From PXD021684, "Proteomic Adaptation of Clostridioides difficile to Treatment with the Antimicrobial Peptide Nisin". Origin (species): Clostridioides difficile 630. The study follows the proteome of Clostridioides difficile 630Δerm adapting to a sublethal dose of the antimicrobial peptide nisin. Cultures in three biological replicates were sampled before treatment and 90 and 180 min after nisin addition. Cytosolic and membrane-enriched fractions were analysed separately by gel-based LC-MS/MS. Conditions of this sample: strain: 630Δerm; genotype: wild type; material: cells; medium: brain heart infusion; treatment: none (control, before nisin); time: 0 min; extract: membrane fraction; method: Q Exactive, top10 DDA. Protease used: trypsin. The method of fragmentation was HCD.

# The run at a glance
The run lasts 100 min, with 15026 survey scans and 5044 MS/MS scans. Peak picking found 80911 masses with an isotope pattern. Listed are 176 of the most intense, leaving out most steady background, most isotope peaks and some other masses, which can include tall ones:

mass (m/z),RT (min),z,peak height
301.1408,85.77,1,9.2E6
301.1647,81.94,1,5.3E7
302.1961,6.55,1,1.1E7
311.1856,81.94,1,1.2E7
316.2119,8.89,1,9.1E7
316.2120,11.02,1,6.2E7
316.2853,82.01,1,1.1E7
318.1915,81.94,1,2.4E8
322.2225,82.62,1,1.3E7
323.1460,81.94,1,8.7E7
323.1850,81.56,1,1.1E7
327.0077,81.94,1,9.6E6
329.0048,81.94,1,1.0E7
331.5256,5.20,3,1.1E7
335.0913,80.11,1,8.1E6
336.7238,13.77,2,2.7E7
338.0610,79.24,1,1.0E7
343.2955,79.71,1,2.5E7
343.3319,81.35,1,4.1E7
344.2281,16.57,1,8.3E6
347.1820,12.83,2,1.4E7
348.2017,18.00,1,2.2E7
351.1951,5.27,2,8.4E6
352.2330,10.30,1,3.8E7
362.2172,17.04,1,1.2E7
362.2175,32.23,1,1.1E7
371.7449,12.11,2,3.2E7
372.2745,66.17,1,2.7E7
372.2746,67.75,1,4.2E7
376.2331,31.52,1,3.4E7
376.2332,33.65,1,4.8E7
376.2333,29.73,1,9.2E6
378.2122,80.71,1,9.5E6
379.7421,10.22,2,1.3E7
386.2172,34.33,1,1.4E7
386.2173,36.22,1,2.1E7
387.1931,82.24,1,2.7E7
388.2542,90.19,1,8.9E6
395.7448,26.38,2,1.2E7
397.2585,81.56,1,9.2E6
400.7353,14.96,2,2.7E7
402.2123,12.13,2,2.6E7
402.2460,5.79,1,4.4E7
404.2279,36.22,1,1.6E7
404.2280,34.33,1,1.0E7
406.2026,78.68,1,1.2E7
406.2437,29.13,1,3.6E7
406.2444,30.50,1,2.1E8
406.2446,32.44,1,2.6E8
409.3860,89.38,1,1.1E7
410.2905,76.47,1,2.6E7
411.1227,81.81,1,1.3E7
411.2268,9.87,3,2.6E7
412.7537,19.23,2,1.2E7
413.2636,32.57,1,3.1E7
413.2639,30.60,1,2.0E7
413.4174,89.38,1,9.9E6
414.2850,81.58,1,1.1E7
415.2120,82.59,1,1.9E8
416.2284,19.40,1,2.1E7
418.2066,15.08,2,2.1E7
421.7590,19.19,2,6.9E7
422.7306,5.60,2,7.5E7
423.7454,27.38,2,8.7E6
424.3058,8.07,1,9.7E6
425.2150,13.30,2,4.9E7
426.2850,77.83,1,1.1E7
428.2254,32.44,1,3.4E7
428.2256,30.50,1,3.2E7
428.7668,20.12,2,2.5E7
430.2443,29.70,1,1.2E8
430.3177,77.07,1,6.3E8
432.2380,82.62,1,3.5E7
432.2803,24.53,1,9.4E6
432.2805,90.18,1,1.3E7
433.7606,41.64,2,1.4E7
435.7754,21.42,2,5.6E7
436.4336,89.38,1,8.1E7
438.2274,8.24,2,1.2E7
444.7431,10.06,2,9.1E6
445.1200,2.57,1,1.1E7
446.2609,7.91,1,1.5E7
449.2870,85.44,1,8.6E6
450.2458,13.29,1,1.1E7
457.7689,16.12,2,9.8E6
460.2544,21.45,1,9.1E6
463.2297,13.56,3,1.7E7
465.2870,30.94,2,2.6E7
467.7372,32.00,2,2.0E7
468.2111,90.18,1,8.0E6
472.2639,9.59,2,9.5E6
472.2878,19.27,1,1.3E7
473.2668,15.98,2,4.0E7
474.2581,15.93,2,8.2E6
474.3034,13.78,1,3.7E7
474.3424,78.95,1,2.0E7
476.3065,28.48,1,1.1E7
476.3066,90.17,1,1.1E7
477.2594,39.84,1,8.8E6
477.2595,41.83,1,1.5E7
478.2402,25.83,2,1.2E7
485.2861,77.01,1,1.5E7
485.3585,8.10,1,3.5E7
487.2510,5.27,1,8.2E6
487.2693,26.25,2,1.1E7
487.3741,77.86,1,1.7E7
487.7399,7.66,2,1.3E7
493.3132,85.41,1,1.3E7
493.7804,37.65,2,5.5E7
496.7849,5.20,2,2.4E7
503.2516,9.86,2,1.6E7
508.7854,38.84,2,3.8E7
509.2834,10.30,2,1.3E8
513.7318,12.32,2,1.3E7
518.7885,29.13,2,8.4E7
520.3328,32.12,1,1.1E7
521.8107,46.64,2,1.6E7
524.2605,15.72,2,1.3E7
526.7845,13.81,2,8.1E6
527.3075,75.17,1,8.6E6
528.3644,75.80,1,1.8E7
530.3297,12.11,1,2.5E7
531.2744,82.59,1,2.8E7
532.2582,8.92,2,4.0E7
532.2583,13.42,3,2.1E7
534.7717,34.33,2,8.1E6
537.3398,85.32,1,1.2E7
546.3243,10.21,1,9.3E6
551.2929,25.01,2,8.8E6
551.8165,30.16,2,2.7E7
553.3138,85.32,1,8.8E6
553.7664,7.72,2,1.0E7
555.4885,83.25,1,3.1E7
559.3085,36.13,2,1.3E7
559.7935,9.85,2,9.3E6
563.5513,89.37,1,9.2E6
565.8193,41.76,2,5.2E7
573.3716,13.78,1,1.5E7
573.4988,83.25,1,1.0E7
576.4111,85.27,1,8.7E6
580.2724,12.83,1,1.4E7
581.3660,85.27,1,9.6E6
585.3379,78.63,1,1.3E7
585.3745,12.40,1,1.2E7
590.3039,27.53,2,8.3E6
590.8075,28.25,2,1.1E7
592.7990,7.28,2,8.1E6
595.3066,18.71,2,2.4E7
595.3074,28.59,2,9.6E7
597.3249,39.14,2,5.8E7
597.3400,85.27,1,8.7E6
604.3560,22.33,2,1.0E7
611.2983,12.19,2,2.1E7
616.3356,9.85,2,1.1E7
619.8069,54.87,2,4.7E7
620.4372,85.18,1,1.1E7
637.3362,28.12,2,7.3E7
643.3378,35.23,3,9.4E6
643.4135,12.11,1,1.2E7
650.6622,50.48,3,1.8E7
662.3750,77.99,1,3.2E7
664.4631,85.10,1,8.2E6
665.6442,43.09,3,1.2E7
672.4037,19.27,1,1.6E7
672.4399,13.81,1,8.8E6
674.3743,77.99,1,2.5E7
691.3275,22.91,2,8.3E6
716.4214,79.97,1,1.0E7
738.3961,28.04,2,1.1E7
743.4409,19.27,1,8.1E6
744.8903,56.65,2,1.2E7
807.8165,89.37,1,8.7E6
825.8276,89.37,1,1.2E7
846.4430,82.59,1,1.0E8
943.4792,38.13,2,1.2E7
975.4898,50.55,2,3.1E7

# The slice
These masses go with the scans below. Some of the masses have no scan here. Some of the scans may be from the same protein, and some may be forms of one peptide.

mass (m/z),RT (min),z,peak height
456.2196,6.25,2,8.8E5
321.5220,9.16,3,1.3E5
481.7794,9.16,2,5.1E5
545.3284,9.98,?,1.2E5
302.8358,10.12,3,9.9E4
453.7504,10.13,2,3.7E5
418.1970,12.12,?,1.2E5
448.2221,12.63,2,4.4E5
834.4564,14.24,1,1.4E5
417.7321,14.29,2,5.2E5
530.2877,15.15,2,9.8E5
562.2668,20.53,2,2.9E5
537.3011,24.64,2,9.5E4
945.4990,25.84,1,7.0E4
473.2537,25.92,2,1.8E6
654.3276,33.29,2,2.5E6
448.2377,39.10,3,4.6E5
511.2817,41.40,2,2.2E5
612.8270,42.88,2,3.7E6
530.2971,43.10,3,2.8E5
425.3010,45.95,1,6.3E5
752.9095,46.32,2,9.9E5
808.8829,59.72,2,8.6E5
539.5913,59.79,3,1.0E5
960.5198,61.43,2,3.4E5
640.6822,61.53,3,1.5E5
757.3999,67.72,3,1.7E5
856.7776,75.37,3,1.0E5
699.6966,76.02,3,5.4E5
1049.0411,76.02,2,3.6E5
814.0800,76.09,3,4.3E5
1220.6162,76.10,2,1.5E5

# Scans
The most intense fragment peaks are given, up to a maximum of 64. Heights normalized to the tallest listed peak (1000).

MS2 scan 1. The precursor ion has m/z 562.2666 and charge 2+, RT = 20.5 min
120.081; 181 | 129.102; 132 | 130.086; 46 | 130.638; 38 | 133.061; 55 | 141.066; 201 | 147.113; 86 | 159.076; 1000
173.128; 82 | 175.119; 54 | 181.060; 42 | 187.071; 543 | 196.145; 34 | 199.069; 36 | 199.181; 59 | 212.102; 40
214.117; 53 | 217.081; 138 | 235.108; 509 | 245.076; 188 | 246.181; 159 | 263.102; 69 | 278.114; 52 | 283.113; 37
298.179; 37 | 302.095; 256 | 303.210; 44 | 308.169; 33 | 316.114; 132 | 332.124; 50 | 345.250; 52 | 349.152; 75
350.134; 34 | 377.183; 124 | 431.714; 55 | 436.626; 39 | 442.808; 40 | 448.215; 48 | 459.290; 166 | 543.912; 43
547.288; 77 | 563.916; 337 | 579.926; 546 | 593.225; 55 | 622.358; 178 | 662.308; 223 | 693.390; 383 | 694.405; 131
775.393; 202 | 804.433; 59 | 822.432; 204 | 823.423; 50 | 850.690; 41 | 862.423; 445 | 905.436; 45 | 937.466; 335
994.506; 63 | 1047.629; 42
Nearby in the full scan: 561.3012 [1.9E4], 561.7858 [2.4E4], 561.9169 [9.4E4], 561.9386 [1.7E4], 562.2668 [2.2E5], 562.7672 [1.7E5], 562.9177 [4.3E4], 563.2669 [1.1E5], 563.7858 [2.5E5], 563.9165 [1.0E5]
Assigned peaks:
147.113: y1+
246.181: y2+
345.250: y3+
459.290: y4+
622.358: y5+
693.390: y6+
822.432: y7+
937.466: y8+
187.071: b2+
302.095: b3+
129.102: y1-H2O+
130.086: y1-NH3+
804.433: y7-H2O+
159.076: a2+
214.117: int NV
217.081: int DE-CO
235.108: int AY
245.076: int DE
278.114: int YN
316.114: int ADE
349.152: int AYN
377.183: int YNV
448.215: int AYNV
Likeliest peptide: DADEAYNVVK 0.99

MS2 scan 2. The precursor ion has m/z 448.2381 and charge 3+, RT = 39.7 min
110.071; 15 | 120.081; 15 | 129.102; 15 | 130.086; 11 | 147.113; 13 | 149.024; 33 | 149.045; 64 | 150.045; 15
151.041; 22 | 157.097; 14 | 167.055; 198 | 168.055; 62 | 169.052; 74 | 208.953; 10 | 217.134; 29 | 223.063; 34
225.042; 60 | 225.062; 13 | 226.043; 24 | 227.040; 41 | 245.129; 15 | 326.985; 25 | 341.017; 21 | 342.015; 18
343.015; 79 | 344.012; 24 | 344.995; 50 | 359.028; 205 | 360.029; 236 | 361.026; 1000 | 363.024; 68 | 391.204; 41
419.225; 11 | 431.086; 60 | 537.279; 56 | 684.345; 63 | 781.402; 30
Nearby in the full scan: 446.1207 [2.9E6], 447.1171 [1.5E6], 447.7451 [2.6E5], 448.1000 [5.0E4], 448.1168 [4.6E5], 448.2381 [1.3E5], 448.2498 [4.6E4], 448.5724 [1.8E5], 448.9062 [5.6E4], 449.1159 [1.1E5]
Assigned peaks:
147.113: y1+
419.225: y11+++
129.102: y1-H2O+
130.086: y1-NH3+
157.097: a2+
110.071: immonium H
120.081: immonium F
Likeliest peptide: SPEEVAHSFLVK 0.60

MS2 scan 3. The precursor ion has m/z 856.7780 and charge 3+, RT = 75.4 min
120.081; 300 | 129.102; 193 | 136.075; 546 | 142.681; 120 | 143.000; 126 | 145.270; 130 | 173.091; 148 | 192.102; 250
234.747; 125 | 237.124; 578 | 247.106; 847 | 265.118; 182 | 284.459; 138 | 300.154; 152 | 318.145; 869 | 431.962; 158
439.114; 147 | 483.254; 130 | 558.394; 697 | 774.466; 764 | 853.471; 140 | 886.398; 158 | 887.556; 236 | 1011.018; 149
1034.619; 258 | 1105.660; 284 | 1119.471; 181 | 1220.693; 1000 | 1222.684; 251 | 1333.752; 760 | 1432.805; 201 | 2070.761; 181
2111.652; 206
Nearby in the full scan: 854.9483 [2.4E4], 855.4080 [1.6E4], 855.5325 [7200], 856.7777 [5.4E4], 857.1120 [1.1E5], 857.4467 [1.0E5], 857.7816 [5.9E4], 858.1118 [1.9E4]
Assigned peaks:
558.394: y5+
774.466: y7+
887.556: y8+
1034.619: y9+
1105.660: y10+
1220.693: y11+
1333.752: y12+
265.118: b2+
129.102: y1-H2O+
247.106: b2-H2O+
318.145: b3-H2O+
1119.471: b10-NH3+
237.124: a2+
173.091: int TA
300.154: int ALD
120.081: immonium F
136.075: immonium Y
Likeliest peptide: YTALDNNESQVIDAFLTDGLIKK 0.90

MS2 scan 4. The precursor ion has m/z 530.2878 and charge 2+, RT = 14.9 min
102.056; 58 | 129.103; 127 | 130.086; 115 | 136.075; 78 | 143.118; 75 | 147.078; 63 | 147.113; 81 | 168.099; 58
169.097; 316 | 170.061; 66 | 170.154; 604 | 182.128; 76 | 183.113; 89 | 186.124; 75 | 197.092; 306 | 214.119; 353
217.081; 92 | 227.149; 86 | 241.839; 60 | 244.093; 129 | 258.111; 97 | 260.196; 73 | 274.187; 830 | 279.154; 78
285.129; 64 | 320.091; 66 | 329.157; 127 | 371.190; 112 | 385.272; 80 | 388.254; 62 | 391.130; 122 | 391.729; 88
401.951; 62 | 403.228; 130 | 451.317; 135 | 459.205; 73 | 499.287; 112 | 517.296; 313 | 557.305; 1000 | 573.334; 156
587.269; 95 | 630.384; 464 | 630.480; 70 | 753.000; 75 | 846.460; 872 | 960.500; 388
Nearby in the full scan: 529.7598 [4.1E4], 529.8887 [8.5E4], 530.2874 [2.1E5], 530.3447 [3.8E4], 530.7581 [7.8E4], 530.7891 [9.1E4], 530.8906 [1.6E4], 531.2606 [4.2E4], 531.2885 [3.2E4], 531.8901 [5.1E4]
Assigned peaks:
147.113: y1+
260.196: y2+
388.254: y3+
517.296: y4+
630.384: y5+
846.460: y7+
960.500: y8+
214.119: b2+
129.103: y1-H2O+
130.086: y1-NH3+
499.287: y4-H2O+
197.092: b2-NH3+
186.124: a2+
371.190: int IEQ
102.056: immonium E
Likeliest peptide: VNSEIEQIK 0.99

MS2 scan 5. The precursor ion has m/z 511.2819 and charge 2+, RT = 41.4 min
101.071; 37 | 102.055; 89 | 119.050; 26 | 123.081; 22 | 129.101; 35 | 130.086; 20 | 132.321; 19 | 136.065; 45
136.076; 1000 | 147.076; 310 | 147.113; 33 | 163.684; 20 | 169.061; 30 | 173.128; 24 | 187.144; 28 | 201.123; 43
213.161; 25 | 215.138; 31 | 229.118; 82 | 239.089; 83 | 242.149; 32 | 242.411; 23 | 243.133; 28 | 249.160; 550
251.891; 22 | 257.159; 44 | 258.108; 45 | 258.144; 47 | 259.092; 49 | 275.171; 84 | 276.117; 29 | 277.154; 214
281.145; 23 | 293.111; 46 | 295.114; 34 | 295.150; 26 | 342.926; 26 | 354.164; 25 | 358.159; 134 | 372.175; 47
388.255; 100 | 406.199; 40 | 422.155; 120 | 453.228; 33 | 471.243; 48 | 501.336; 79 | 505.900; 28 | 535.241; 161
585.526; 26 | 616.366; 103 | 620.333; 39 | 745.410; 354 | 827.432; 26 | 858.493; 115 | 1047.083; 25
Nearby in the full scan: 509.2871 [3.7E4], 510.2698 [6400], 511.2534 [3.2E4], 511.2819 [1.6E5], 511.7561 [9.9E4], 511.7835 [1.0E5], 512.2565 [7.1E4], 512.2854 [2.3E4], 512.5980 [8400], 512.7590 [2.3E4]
Assigned peaks:
147.113: y1+
275.171: y2+
388.255: y3+
501.336: y4+
616.366: y5+
745.410: y6+
858.493: y7+
277.154: b2+
406.199: b3+
129.101: y1-H2O+
130.086: y1-NH3+
257.159: y2-H2O+
258.144: y2-NH3+
249.160: a2+
201.123: int DI-CO
215.138: int LE-CO
229.118: int DI
242.149: int LQ
243.133: int LE
358.159: int LED
471.243: int LEDI
101.071: immonium Q
102.055: immonium E
136.076: immonium Y
Likeliest peptide: YLEDILQK 0.50; or YLEDIIQK 0.50

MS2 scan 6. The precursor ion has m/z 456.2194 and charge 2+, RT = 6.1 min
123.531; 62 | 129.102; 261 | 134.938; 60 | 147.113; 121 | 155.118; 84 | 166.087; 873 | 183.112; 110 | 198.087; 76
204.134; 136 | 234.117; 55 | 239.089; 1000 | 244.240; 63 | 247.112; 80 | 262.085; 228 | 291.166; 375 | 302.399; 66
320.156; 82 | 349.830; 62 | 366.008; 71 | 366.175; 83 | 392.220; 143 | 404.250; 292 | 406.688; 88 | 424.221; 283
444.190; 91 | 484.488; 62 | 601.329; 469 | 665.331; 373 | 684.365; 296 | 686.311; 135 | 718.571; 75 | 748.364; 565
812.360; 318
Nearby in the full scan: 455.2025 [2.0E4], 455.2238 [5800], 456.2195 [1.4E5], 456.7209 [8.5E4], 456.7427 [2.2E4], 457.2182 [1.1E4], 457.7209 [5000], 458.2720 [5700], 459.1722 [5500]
Assigned peaks:
147.113: y1+
204.134: y2+
291.166: y3+
404.250: y4+
665.331: y6+
812.360: y7+
406.688: y7++
247.112: b2+
129.102: y1-H2O+
601.329: y6-CH4SO+
748.364: y7-CH4SO+
183.112: b2-CH4SO+
444.190: b4-CH4SO+
424.221: parent-CH4SO++
Likeliest peptide: VM(+15.99)NM(+15.99)LSGK 0.99

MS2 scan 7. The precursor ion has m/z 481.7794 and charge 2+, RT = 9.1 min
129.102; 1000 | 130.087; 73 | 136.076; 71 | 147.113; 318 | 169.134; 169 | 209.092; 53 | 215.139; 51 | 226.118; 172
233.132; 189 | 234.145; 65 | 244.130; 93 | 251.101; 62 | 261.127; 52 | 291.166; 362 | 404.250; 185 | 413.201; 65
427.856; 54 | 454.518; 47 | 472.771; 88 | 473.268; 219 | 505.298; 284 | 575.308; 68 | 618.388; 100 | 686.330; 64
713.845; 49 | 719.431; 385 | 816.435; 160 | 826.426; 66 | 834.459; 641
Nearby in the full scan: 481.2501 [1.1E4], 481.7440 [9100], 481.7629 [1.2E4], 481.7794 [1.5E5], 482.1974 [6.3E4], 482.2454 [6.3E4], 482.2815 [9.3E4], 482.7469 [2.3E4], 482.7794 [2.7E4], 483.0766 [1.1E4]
Assigned peaks:
147.113: y1+
234.145: y2+
291.166: y3+
404.250: y4+
505.298: y5+
618.388: y6+
719.431: y7+
834.459: y8+
244.130: b2+
129.102: y1-H2O+
130.087: y1-NH3+
226.118: b2-H2O+
472.771: parent-H2O++
473.268: parent-NH3++
215.139: int TI
Likeliest peptide: KDTITIGSK 0.99

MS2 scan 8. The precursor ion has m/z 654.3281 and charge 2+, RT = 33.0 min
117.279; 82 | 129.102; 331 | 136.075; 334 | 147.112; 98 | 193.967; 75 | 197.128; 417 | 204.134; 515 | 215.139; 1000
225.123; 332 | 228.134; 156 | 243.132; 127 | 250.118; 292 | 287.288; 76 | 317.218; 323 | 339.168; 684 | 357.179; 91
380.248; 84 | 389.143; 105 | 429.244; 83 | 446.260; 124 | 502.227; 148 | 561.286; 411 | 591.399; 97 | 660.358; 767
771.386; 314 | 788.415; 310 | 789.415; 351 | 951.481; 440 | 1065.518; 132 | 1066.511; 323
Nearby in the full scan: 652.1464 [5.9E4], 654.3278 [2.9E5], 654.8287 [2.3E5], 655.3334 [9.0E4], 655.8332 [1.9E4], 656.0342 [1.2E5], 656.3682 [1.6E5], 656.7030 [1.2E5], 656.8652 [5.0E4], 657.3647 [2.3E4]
Assigned peaks:
147.112: y1+
204.134: y2+
317.218: y3+
446.260: y4+
561.286: y5+
660.358: y6+
788.415: y7+
951.481: y8+
1065.518: y9+
243.132: b2+
357.179: b3+
129.102: y1-H2O+
771.386: y7-NH3+
225.123: b2-H2O+
339.168: b3-H2O+
502.227: b4-H2O+
215.139: a2+
228.134: int LN
136.075: immonium Y
Likeliest peptide: ELNYQVDELGK 0.99

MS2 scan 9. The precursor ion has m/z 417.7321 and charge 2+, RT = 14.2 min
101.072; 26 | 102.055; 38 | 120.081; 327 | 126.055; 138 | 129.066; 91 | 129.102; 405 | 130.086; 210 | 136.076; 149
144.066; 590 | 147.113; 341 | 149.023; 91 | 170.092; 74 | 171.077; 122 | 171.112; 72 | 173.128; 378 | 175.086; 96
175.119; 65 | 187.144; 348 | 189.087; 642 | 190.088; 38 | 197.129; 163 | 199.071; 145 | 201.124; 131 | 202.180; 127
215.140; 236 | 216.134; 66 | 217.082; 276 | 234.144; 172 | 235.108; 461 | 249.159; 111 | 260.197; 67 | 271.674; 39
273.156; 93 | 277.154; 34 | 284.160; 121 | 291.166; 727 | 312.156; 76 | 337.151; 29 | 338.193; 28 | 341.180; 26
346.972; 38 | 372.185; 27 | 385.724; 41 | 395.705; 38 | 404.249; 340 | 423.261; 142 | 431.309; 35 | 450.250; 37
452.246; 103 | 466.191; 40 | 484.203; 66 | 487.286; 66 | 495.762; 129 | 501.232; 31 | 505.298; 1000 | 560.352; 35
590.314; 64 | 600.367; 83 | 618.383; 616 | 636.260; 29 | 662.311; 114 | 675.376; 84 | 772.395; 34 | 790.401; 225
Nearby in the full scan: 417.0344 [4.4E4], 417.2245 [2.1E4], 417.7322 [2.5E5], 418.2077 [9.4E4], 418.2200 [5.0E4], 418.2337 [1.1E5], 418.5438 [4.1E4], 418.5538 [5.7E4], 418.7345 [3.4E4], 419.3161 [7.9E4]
Compared with scan 7, the neutral mass is about 128.09 Da lighter. The peaks in common include that scan's y1+, y2+, y3+, y4+, y5+ and y6+.
Assigned peaks:
147.113: y1+
234.144: y2+
291.166: y3+
404.249: y4+
505.298: y5+
618.383: y6+
217.082: b2+
129.102: y1-H2O+
130.086: y1-NH3+
216.134: y2-H2O+
273.156: y3-H2O+
487.286: y5-H2O+
600.367: y6-H2O+
199.071: b2-H2O+
312.156: b3-H2O+
189.087: a2+
171.112: int IG
187.144: int TI-CO
197.129: int TI-H2O
215.140: int TI
190.088: a2+ M+1
Likeliest peptide: DTITIGSK 0.99

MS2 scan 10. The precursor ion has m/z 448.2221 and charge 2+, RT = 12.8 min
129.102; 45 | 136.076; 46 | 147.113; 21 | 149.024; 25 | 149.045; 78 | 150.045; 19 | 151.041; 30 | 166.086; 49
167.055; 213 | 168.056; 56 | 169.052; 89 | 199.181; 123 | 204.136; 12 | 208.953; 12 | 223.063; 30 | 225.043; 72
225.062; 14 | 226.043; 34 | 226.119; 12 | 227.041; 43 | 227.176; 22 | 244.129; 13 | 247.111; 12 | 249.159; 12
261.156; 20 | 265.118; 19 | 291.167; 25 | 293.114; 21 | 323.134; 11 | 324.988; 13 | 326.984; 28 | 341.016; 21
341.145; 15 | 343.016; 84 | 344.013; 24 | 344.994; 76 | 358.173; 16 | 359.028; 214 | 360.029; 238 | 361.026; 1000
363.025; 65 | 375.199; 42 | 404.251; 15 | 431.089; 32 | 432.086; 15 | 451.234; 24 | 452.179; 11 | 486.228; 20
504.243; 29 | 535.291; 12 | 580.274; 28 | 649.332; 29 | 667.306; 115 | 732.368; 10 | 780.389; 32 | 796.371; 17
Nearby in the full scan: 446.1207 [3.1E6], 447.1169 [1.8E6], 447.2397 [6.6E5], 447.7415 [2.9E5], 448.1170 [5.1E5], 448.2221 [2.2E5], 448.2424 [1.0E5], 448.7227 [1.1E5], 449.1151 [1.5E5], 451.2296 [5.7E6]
Relative to scan 6, the neutral mass is about 15.99 Da lighter. Recurring here: that scan's b2+, y1+, y2+, y3+ and y4+. Moved by the same mass: that scan's y6+ to 649.332, y7+ to 796.371.
Assigned peaks:
147.113: y1+
204.136: y2+
291.167: y3+
404.251: y4+
535.291: y5+
649.332: y6+
796.371: y7+
247.111: b2+
129.102: y1-H2O+
732.368: y7-CH4SO+
Likeliest peptide: VM(+15.99)NMLSGK 0.90

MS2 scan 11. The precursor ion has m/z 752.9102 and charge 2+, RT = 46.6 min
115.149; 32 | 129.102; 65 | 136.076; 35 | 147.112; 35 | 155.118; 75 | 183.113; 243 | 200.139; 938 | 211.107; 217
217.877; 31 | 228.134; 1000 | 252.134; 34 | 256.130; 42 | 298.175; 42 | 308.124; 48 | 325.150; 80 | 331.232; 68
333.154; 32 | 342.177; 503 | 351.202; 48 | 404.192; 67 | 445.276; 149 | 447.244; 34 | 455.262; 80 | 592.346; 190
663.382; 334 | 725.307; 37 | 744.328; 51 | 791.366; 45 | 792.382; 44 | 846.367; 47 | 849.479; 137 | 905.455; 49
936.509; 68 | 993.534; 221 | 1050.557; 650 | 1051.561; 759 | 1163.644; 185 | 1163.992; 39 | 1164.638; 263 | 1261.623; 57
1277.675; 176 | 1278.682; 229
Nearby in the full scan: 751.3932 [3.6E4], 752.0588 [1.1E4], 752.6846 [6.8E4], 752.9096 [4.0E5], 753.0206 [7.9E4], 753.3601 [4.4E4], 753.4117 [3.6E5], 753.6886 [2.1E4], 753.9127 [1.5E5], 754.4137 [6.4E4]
Assigned peaks:
147.112: y1+
331.232: y3+
445.276: y4+
592.346: y5+
663.382: y6+
849.479: y8+
936.509: y9+
993.534: y10+
1050.557: y11+
1163.644: y12+
1277.675: y13+
228.134: b2+
342.177: b3+
455.262: b4+
129.102: y1-H2O+
211.107: b2-NH3+
325.150: b3-NH3+
200.139: a2+
333.154: int AFN
404.192: int AFNA
1051.561: y11+ M+1
1164.638: y12+ M+1
1278.682: y13+ M+1
Likeliest peptide: NLNLGGSSVAFNAIK 0.99

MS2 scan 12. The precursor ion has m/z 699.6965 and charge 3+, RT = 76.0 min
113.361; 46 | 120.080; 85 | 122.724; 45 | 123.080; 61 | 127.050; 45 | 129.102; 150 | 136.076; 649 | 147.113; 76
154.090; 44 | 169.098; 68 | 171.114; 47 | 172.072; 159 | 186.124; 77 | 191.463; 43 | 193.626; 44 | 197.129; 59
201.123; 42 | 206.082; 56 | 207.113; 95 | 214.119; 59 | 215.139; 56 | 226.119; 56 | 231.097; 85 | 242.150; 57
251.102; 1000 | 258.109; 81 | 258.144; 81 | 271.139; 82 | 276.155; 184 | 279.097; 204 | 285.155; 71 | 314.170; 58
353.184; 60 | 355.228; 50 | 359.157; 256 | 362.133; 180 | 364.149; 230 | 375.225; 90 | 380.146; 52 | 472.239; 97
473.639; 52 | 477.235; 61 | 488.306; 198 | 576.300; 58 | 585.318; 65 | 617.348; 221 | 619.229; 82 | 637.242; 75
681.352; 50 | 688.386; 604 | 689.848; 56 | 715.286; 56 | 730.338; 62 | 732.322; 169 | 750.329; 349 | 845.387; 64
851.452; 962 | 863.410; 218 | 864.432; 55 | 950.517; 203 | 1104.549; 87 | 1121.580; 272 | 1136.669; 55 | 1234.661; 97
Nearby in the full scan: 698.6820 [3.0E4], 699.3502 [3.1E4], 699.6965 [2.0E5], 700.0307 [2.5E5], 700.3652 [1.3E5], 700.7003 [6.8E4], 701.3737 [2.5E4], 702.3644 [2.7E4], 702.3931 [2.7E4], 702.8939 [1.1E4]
Assigned peaks:
147.113: y1+
276.155: y2+
375.225: y3+
488.306: y4+
617.348: y5+
688.386: y6+
851.452: y7+
950.517: y8+
1121.580: y10+
1234.661: y11+
279.097: b2+
380.146: b3+
637.242: b5+
750.329: b6+
863.410: b7+
129.102: y1-H2O+
258.144: y2-H2O+
1104.549: y10-NH3+
362.133: b3-H2O+
619.229: b5-H2O+
732.322: b6-H2O+
251.102: a2+
171.114: int LG
172.072: int GN
186.124: int NV-CO
214.119: int NV
231.097: int TE
242.150: int QL
258.109: int EQ
271.139: int GNV
285.155: int LGN
314.170: int AEL
359.157: int TEQ
364.149: int YAE
472.239: int TEQL
477.235: int YAEL
136.076: immonium Y
Likeliest peptide: DYTEQLILGNVYAELVEK 0.99

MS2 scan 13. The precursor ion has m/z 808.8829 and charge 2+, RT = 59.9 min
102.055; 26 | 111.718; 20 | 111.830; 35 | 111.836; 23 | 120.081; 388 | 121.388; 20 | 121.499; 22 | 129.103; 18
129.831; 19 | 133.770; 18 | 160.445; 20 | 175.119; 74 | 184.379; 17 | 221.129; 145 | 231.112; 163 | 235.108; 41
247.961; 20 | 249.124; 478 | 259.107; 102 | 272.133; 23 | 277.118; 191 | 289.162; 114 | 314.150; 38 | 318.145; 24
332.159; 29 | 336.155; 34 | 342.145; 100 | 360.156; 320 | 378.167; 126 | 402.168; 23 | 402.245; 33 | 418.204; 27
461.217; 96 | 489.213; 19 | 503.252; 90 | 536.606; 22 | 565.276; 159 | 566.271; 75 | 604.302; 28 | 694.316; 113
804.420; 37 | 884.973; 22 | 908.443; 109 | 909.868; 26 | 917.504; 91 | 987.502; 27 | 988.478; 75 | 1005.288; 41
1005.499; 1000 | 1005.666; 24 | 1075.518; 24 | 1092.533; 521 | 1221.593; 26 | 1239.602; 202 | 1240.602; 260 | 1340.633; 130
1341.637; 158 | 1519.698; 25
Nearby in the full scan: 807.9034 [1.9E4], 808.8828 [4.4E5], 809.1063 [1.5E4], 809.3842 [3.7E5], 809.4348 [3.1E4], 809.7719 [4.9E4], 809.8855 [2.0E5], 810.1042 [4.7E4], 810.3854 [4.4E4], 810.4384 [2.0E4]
Assigned peaks:
175.119: y1+
289.162: y2+
418.204: y3+
565.276: y4+
694.316: y5+
908.443: y7+
1005.499: y8+
503.252: y8++
1092.533: y9+
1239.602: y10+
277.118: b2+
378.167: b3+
272.133: y2-NH3+
988.478: y8-NH3+
1221.593: y10-H2O+
259.107: b2-H2O+
360.156: b3-H2O+
102.055: a1+
249.124: a2+
235.108: int FS
314.150: int FSP-H2O
318.145: int TFS-H2O
332.159: int FSP
336.155: int TFS
120.081: immonium F
1240.602: y10+ M+1
Likeliest peptide: EFTFSPTLEFENR 0.99

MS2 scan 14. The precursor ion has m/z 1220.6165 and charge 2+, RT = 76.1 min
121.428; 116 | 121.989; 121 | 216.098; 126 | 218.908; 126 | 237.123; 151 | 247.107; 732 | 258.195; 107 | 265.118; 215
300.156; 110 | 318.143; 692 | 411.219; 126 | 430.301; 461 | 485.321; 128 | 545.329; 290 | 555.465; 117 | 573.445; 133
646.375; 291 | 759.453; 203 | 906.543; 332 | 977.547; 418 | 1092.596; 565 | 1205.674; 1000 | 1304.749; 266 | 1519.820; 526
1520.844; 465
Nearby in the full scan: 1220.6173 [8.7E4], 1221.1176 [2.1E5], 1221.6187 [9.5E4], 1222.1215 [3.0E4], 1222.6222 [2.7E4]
Compared with scan 3, this peptide measures about 128.09 Da lighter. The peaks in common include that scan's b2+. Moved by the same mass: that scan's y5+ to 430.301 (y4+ here), y7+ to 646.375 (y6+ here), y8+ to 759.453 (y7+ here), y9+ to 906.543 (y8+ here), y10+ to 977.547 (y9+ here).
Assigned peaks:
430.301: y4+
545.329: y5+
646.375: y6+
759.453: y7+
906.543: y8+
977.547: y9+
1092.596: y10+
1205.674: y11+
1304.749: y12+
1519.820: y14+
265.118: b2+
247.107: b2-H2O+
318.143: b3-H2O+
237.123: a2+
216.098: int SQ
300.156: int ALD
Likeliest peptide: YTALDNNESQVIDAFLTDGLIK 0.99

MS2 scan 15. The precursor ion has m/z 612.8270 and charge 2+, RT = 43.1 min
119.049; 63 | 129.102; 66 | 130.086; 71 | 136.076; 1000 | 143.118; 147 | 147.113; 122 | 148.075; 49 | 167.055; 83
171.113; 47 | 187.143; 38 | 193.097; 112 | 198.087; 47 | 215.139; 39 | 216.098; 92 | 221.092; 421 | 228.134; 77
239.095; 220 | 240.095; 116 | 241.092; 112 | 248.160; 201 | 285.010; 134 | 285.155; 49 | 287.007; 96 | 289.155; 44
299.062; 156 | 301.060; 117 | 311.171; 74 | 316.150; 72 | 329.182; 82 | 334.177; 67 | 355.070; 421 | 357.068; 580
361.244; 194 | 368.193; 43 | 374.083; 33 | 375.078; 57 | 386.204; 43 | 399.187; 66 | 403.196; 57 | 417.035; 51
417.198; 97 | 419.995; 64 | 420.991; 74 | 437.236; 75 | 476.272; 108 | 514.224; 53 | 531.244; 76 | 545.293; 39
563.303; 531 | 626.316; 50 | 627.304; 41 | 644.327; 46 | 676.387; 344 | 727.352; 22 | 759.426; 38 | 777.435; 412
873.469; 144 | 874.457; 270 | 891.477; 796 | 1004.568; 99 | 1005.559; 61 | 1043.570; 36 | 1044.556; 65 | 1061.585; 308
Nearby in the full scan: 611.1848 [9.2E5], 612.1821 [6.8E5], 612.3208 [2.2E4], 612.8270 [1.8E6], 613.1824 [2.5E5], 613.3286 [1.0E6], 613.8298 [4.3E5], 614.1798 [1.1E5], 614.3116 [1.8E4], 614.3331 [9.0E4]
Assigned peaks:
147.113: y1+
248.160: y2+
361.244: y3+
476.272: y4+
563.303: y5+
676.387: y6+
777.435: y7+
891.477: y8+
1004.568: y9+
1061.585: y10+
221.092: b2+
334.177: b3+
129.102: y1-H2O+
130.086: y1-NH3+
545.293: y5-H2O+
759.426: y7-H2O+
873.469: y8-H2O+
874.457: y8-NH3+
437.236: y8-H2O++
1043.570: y10-H2O+
1044.556: y10-NH3+
193.097: a2+
143.118: int GI-CO
171.113: int GI
187.143: int TI-CO
198.087: int NT-H2O
215.139: int TI
216.098: int NT
228.134: int IN
285.155: int GIN
311.171: int INT-H2O
316.150: int ISD
329.182: int INT
386.204: int GINT
417.198: int TISD
136.076: immonium Y
Likeliest peptide: YGINTISDLTK 0.99

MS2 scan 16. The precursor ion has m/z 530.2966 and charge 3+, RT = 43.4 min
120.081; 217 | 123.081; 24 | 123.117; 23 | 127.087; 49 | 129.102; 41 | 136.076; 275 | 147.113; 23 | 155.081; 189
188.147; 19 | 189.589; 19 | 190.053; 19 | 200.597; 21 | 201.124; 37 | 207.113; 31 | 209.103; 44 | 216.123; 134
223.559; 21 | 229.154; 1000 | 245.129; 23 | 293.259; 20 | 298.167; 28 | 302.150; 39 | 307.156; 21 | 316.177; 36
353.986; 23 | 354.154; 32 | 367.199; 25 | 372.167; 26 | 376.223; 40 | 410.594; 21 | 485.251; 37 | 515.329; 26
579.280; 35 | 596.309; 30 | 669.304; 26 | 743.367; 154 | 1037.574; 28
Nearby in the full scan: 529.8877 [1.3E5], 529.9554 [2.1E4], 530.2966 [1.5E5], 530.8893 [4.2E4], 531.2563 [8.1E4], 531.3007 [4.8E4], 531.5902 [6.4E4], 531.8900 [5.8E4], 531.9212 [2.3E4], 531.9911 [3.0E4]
Assigned peaks: none made
Likeliest peptide: none found

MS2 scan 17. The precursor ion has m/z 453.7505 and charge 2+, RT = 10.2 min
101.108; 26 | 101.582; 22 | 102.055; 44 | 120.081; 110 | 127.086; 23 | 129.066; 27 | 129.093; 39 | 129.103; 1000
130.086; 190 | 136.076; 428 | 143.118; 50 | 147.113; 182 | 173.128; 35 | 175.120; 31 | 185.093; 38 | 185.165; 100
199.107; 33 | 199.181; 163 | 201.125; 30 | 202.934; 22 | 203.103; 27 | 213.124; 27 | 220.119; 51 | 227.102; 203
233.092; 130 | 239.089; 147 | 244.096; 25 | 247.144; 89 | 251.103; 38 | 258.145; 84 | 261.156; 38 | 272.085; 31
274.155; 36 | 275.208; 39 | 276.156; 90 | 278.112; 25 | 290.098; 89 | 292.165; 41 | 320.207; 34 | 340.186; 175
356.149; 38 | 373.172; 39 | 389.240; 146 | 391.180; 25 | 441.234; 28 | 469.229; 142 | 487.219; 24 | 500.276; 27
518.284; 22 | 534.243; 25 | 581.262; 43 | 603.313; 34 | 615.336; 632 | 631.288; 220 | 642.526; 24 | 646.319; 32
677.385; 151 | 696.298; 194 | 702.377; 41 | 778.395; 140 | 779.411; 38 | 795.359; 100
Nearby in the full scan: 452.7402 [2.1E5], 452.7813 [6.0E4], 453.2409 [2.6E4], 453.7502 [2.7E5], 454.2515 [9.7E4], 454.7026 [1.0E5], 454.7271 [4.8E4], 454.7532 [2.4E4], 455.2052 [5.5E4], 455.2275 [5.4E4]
Assigned peaks:
147.113: y1+
276.156: y2+
389.240: y3+
518.284: y4+
615.336: y5+
778.395: y6+
292.165: b2+
129.103: y1-H2O+
130.086: y1-NH3+
258.145: y2-H2O+
500.276: y4-H2O+
274.155: b2-H2O+
101.108: a1+
340.186: int PEL
469.229: int PELE
102.055: immonium E
136.076: immonium Y
Likeliest peptide: KYPELEK 0.99

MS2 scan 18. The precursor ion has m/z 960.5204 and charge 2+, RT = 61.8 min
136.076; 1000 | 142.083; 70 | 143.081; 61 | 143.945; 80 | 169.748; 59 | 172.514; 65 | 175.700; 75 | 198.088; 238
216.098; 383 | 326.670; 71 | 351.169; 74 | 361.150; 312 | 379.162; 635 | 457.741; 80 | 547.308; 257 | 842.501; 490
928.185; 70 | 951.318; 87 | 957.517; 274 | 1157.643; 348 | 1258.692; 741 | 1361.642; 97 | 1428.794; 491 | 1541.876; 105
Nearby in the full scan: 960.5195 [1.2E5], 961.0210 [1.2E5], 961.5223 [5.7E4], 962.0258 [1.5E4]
Assigned peaks:
547.308: y5+
842.501: y8+
957.517: y9+
1157.643: y11+
1258.692: y12+
1428.794: y14+
1541.876: y15+
216.098: b2+
379.162: b3+
198.088: b2-H2O+
361.150: b3-H2O+
351.169: a3+
136.076: immonium Y
Likeliest peptide: NTYIGITSIDPVVLESAK 0.90

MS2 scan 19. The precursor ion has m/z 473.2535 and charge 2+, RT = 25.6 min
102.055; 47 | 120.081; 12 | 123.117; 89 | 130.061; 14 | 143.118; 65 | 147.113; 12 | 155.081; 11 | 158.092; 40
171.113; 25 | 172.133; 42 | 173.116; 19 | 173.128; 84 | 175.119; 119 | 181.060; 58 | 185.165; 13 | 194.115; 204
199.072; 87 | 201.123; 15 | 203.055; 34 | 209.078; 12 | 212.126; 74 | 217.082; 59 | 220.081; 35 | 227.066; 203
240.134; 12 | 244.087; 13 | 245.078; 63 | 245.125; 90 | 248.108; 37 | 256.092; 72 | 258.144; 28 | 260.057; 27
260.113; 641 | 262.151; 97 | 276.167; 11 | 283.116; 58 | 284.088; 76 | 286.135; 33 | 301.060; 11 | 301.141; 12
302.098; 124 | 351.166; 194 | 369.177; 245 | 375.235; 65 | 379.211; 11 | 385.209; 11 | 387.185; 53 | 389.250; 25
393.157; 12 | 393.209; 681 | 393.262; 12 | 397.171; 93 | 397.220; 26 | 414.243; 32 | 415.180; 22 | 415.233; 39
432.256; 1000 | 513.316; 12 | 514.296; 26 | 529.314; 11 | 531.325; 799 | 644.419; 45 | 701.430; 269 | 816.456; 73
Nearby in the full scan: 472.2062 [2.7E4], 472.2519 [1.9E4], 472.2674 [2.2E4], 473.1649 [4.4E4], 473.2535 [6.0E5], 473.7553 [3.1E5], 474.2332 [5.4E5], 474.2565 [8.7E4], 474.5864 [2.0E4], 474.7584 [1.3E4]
Assigned peaks:
175.119: y1+
262.151: y2+
375.235: y3+
432.256: y4+
531.325: y5+
701.430: y7+
816.456: y8+
245.078: b2+
302.098: b3+
415.180: b4+
158.092: y1-NH3+
245.125: y2-NH3+
414.243: y4-H2O+
415.233: y4-NH3+
513.316: y5-H2O+
514.296: y5-NH3+
227.066: b2-H2O+
284.088: b3-H2O+
397.171: b4-H2O+
102.055: a1+
217.082: a2+
387.185: a4+
143.118: int GL-CO
171.113: int GL
173.128: int LS-CO
201.123: int LS
240.134: int GLS-H2O
258.144: int GLS
385.209: int DGLV
Likeliest peptide: EDGLVGLSR 0.99

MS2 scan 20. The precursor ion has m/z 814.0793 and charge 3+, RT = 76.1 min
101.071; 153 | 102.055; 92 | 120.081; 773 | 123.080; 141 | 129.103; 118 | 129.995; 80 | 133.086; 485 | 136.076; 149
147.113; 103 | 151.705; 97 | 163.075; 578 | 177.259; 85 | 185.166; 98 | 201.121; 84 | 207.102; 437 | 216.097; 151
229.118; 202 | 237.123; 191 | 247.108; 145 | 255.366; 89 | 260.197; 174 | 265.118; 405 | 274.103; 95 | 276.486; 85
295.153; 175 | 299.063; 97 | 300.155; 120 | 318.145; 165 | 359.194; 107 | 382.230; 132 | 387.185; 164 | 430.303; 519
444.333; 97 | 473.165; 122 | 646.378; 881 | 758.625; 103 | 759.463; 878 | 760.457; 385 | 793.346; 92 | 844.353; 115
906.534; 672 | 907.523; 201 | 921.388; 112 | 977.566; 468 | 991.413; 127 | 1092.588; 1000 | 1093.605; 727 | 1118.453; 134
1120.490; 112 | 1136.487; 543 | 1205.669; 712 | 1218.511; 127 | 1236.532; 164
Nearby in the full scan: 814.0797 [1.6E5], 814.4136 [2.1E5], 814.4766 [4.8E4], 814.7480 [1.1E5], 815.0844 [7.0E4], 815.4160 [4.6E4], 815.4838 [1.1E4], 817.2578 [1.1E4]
Same neutral mass as scan 14, in a different charge state and at about the same time. Recurring here: scan 14's b2+, y4+, y6+, y7+, y8+, y9+, y10+ and y11+.
Assigned peaks:
147.113: y1+
260.197: y2+
430.303: y4+
646.378: y6+
759.463: y7+
906.534: y8+
977.566: y9+
1092.588: y10+
1205.669: y11+
265.118: b2+
921.388: b8+
1136.487: b10+
129.103: y1-H2O+
247.108: b2-H2O+
318.145: b3-H2O+
991.413: b9-NH3+
237.123: a2+
216.097: int SQ
229.118: int LD
274.103: int TDG
300.155: int ALD
387.185: int LTDG
473.165: int DNNE
101.071: immonium Q
102.055: immonium E
120.081: immonium F
136.076: immonium Y
Likeliest peptide: YTALDNNESQVIDAFLTDGLIK 0.99

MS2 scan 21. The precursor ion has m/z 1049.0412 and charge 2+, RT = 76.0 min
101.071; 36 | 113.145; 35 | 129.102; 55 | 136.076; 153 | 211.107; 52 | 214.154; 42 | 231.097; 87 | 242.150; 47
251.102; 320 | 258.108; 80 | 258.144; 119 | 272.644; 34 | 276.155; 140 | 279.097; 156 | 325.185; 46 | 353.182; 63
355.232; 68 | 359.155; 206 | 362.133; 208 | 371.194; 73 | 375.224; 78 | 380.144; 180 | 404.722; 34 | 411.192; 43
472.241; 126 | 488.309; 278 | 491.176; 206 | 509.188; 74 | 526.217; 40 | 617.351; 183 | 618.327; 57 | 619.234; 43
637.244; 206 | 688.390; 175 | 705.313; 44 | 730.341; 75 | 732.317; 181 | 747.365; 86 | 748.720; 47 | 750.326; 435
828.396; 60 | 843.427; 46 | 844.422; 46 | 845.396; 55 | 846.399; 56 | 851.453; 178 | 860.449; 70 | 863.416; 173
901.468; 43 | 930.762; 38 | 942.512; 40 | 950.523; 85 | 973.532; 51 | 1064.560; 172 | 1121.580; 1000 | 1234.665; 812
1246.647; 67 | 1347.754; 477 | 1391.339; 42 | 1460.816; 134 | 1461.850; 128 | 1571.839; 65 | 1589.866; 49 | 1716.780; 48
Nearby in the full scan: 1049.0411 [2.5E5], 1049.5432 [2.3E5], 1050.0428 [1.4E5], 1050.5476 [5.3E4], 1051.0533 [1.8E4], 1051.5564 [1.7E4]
Same neutral mass as scan 12, at another charge and at about the same time. Shared peaks include scan 12's y3+, y4+, y5+, y6+, y7+, y8+, y10+ and y11+.
Assigned peaks:
276.155: y2+
375.224: y3+
488.309: y4+
617.351: y5+
688.390: y6+
851.453: y7+
950.523: y8+
1064.560: y9+
1121.580: y10+
1234.665: y11+
1347.754: y12+
1460.816: y13+
279.097: b2+
380.144: b3+
509.188: b4+
637.244: b5+
750.326: b6+
863.416: b7+
1246.647: b11+
129.102: y1-H2O+
258.144: y2-H2O+
901.468: y16-NH3++
362.133: b3-H2O+
491.176: b4-H2O+
619.234: b5-H2O+
732.317: b6-H2O+
845.396: b7-H2O+
846.399: b7-NH3+
251.102: a2+
214.154: int QL-CO
231.097: int TE
242.150: int QL
258.108: int EQ
353.182: int EQL-H2O
355.232: int QLI
359.155: int TEQ
371.194: int EQL
472.241: int TEQL
101.071: immonium Q
136.076: immonium Y
Likeliest peptide: DYTEQLILGNVYAELVEK 0.99

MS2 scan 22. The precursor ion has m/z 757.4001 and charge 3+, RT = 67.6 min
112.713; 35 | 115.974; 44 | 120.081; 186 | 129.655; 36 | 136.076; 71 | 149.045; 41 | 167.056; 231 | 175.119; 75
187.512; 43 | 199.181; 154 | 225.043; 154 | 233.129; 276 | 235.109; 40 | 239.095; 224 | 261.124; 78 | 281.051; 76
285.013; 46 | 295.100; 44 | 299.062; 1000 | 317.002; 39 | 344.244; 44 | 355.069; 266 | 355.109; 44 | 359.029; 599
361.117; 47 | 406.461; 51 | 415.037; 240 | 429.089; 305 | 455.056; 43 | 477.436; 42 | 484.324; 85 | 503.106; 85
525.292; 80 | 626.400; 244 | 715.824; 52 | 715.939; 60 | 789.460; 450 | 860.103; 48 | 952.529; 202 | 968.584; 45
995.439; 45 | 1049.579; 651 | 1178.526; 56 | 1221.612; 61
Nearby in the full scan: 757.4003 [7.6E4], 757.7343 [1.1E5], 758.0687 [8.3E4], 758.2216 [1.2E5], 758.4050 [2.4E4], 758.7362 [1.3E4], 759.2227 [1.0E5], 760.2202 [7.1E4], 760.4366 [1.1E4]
Assigned peaks:
175.119: y1+
484.324: y4+
626.400: y6+
789.460: y7+
952.529: y8+
1049.579: y9+
525.292: y9++
1221.612: b10+
199.181: a2+
120.081: immonium F
136.076: immonium Y
Likeliest peptide: ILEDDKNFFVPYYAAPLVR 0.90

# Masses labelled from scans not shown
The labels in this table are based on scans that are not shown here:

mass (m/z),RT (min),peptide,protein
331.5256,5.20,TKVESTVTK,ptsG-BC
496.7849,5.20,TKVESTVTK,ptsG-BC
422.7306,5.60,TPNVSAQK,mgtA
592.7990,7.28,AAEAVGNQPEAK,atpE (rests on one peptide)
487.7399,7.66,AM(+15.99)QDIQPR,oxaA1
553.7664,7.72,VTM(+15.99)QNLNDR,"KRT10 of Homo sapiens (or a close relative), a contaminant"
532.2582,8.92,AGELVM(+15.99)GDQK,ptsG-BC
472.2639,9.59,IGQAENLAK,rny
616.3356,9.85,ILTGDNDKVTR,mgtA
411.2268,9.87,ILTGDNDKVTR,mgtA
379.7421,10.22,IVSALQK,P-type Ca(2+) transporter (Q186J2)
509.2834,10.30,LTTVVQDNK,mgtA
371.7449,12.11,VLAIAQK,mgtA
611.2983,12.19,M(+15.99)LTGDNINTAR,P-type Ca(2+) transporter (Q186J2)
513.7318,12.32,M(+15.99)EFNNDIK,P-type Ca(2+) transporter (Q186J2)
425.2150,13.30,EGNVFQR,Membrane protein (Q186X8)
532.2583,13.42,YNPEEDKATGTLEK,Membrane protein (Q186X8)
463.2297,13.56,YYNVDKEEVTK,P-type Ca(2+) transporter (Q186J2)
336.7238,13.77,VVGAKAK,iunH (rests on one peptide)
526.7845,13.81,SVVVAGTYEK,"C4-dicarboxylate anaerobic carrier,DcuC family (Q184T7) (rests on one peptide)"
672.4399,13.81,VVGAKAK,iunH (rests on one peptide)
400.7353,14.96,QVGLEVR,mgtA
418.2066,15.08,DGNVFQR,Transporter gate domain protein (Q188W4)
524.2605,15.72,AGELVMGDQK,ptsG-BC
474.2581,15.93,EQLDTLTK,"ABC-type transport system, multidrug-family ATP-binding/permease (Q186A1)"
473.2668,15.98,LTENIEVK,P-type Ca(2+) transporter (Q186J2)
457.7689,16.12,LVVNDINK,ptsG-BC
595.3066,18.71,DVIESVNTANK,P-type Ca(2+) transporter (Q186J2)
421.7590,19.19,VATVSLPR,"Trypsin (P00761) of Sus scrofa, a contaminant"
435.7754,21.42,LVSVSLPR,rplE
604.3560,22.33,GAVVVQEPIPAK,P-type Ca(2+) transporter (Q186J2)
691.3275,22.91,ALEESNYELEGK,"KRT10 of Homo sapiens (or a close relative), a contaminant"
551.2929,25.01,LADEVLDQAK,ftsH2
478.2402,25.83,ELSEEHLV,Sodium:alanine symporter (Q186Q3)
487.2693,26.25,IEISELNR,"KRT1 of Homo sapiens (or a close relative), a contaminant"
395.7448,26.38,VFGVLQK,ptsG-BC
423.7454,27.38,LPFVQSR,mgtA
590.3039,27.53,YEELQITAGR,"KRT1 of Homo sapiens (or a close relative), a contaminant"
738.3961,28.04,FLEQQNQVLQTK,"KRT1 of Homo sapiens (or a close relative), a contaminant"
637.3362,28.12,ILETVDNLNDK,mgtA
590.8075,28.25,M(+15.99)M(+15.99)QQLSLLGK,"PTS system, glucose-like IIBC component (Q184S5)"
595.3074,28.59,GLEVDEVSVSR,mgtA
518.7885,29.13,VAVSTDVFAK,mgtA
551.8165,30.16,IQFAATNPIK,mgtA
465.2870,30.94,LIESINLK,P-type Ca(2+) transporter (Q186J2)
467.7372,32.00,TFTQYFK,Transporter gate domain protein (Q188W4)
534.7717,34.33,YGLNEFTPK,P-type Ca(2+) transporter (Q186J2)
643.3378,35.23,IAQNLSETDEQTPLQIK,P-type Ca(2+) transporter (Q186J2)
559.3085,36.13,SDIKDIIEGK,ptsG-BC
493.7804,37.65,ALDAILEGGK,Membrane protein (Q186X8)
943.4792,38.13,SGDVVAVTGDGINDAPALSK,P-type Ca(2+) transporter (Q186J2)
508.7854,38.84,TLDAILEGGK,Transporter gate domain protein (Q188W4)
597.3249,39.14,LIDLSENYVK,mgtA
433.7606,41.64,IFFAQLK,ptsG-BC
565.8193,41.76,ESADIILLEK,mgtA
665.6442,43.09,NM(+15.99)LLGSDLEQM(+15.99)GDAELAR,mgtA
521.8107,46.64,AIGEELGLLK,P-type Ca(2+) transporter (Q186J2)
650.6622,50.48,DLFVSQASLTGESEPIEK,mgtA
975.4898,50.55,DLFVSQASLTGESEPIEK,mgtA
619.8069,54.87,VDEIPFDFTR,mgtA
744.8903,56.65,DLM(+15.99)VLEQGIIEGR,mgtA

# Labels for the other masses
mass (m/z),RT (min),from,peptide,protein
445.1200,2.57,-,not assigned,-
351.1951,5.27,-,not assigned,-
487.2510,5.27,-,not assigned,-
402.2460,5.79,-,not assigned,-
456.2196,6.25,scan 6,VM(+15.99)NM(+15.99)LSGK,opuCC
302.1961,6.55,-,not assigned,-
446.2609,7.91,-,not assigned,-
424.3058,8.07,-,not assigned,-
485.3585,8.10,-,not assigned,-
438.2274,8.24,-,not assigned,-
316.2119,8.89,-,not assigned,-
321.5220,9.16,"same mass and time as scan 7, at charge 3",KDTITIGSK,opuCC
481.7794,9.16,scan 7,KDTITIGSK,opuCC
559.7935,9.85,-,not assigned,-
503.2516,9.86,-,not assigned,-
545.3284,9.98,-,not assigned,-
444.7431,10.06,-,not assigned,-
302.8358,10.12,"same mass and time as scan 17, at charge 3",KYPELEK,opuCC
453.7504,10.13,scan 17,KYPELEK,opuCC
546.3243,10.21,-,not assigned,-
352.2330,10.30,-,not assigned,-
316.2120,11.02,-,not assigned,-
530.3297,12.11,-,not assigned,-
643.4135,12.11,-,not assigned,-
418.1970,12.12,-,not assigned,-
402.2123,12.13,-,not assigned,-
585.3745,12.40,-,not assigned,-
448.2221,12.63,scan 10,VM(+15.99)NMLSGK,opuCC
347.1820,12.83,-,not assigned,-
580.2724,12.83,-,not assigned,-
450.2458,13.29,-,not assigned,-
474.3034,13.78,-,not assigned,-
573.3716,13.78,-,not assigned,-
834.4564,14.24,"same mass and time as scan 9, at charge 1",DTITIGSK,opuCC
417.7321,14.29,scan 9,DTITIGSK,opuCC
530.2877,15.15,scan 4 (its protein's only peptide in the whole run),VNSEIEQIK,Membrane protein (Q189F9) (rests on one peptide)
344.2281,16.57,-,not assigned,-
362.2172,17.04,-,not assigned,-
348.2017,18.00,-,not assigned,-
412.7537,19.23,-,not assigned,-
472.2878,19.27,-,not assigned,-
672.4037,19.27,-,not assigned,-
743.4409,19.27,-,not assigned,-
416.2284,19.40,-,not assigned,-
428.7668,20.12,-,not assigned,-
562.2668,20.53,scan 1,DADEAYNVVK,opuCC
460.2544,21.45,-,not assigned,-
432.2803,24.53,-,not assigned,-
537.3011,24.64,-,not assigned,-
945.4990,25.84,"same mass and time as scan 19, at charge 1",EDGLVGLSR,opuCC
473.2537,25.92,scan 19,EDGLVGLSR,opuCC
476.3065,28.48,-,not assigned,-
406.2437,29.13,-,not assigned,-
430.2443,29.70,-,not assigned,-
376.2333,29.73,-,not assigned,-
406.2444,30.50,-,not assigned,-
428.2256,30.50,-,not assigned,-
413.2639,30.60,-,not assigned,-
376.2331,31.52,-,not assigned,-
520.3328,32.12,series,"probably a PEG-type polymer or detergent, one of a series with steps of C2H4O",-
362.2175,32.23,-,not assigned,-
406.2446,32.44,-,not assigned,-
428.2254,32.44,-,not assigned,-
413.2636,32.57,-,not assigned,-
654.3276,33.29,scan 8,ELNYQVDELGK,opuCC
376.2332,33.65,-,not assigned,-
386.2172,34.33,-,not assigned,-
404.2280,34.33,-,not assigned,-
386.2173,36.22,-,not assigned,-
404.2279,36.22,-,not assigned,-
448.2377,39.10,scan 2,SPEEVAHSFLVK (uncertain),"opuCC, if the peptide is right"
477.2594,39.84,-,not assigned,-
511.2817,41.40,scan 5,YLEDILQK (I or L uncertain),Diguanylate kinase signaling protein (Q185B6)
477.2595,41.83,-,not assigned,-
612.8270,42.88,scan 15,YGINTISDLTK,opuCC
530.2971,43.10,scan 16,not assigned,-
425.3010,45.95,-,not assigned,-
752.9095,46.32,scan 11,NLNLGGSSVAFNAIK,opuCC
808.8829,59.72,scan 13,EFTFSPTLEFENR,opuCC
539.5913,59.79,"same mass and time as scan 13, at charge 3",EFTFSPTLEFENR,opuCC
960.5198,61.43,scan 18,NTYIGITSIDPVVLESAK,opuCC
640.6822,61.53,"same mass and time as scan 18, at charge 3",NTYIGITSIDPVVLESAK,opuCC
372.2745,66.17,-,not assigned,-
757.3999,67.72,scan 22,ILEDDKNFFVPYYAAPLVR,opuCC
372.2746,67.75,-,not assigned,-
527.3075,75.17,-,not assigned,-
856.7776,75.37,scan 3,YTALDNNESQVIDAFLTDGLIKK,opuCC
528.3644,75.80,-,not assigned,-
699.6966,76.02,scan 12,DYTEQLILGNVYAELVEK,opuCC
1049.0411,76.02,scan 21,DYTEQLILGNVYAELVEK,opuCC
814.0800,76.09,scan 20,YTALDNNESQVIDAFLTDGLIK,opuCC
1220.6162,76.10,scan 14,YTALDNNESQVIDAFLTDGLIK,opuCC
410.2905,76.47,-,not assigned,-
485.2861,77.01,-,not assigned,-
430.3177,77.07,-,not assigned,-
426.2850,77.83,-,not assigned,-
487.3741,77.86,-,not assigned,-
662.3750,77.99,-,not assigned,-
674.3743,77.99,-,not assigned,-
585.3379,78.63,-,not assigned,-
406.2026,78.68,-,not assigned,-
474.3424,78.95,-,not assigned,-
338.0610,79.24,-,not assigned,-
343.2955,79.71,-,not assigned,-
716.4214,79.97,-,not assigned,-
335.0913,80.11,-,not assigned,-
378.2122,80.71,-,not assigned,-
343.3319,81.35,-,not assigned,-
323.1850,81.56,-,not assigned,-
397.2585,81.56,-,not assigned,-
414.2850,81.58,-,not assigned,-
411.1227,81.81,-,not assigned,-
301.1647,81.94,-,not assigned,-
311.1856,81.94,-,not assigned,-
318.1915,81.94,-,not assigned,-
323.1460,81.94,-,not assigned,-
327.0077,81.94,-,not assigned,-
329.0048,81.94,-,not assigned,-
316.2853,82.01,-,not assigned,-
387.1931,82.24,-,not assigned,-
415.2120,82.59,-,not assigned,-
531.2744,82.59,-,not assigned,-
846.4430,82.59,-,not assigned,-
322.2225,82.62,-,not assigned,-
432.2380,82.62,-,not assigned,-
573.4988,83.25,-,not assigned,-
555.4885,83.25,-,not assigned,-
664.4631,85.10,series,"probably a PEG-type polymer or detergent, one of a series with steps of C2H4O",-
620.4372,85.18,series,"probably a PEG-type polymer or detergent, one of a series with steps of C2H4O",-
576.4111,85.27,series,"probably a PEG-type polymer or detergent, one of a series with steps of C2H4O",-
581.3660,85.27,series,"probably a PEG-type polymer or detergent, one of a series with steps of C2H4O",-
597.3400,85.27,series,"probably a PEG-type polymer or detergent, one of a series with steps of C2H4O",-
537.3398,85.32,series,"probably a PEG-type polymer or detergent, one of a series with steps of C2H4O",-
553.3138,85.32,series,"probably a PEG-type polymer or detergent, one of a series with steps of C2H4O",-
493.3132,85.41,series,"probably a PEG-type polymer or detergent, one of a series with steps of C2H4O",-
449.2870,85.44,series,"probably a PEG-type polymer or detergent, one of a series with steps of C2H4O",-
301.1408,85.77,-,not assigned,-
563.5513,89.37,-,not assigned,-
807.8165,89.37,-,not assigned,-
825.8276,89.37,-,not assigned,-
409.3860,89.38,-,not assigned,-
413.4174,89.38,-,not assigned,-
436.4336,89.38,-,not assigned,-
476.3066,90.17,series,"probably a PEG-type polymer or detergent, one of a series with steps of C2H4O",-
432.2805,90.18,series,"probably a PEG-type polymer or detergent, one of a series with steps of C2H4O",-
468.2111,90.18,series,"probably a PEG-type polymer or detergent, one of a series with steps of C2H4O",-
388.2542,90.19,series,"probably a PEG-type polymer or detergent, one of a series with steps of C2H4O",-

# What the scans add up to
- Scans 1, 3, 6, 7, 8, 9, 10, 11, 12, 13, 14, 15, 17, 18, 19, 20, 21 and 22: 15 peptides of ABC-type transport system, glycine betaine/carnitine/choline permease (opuCC, Q18A95). These scans cover residues 101-118, 248-274, 283-297, 323-332, 365-375, 379-400, 418-440, 445-463, 469-483 and 491-501 of its 517 residues. Scan 2 may belong here too.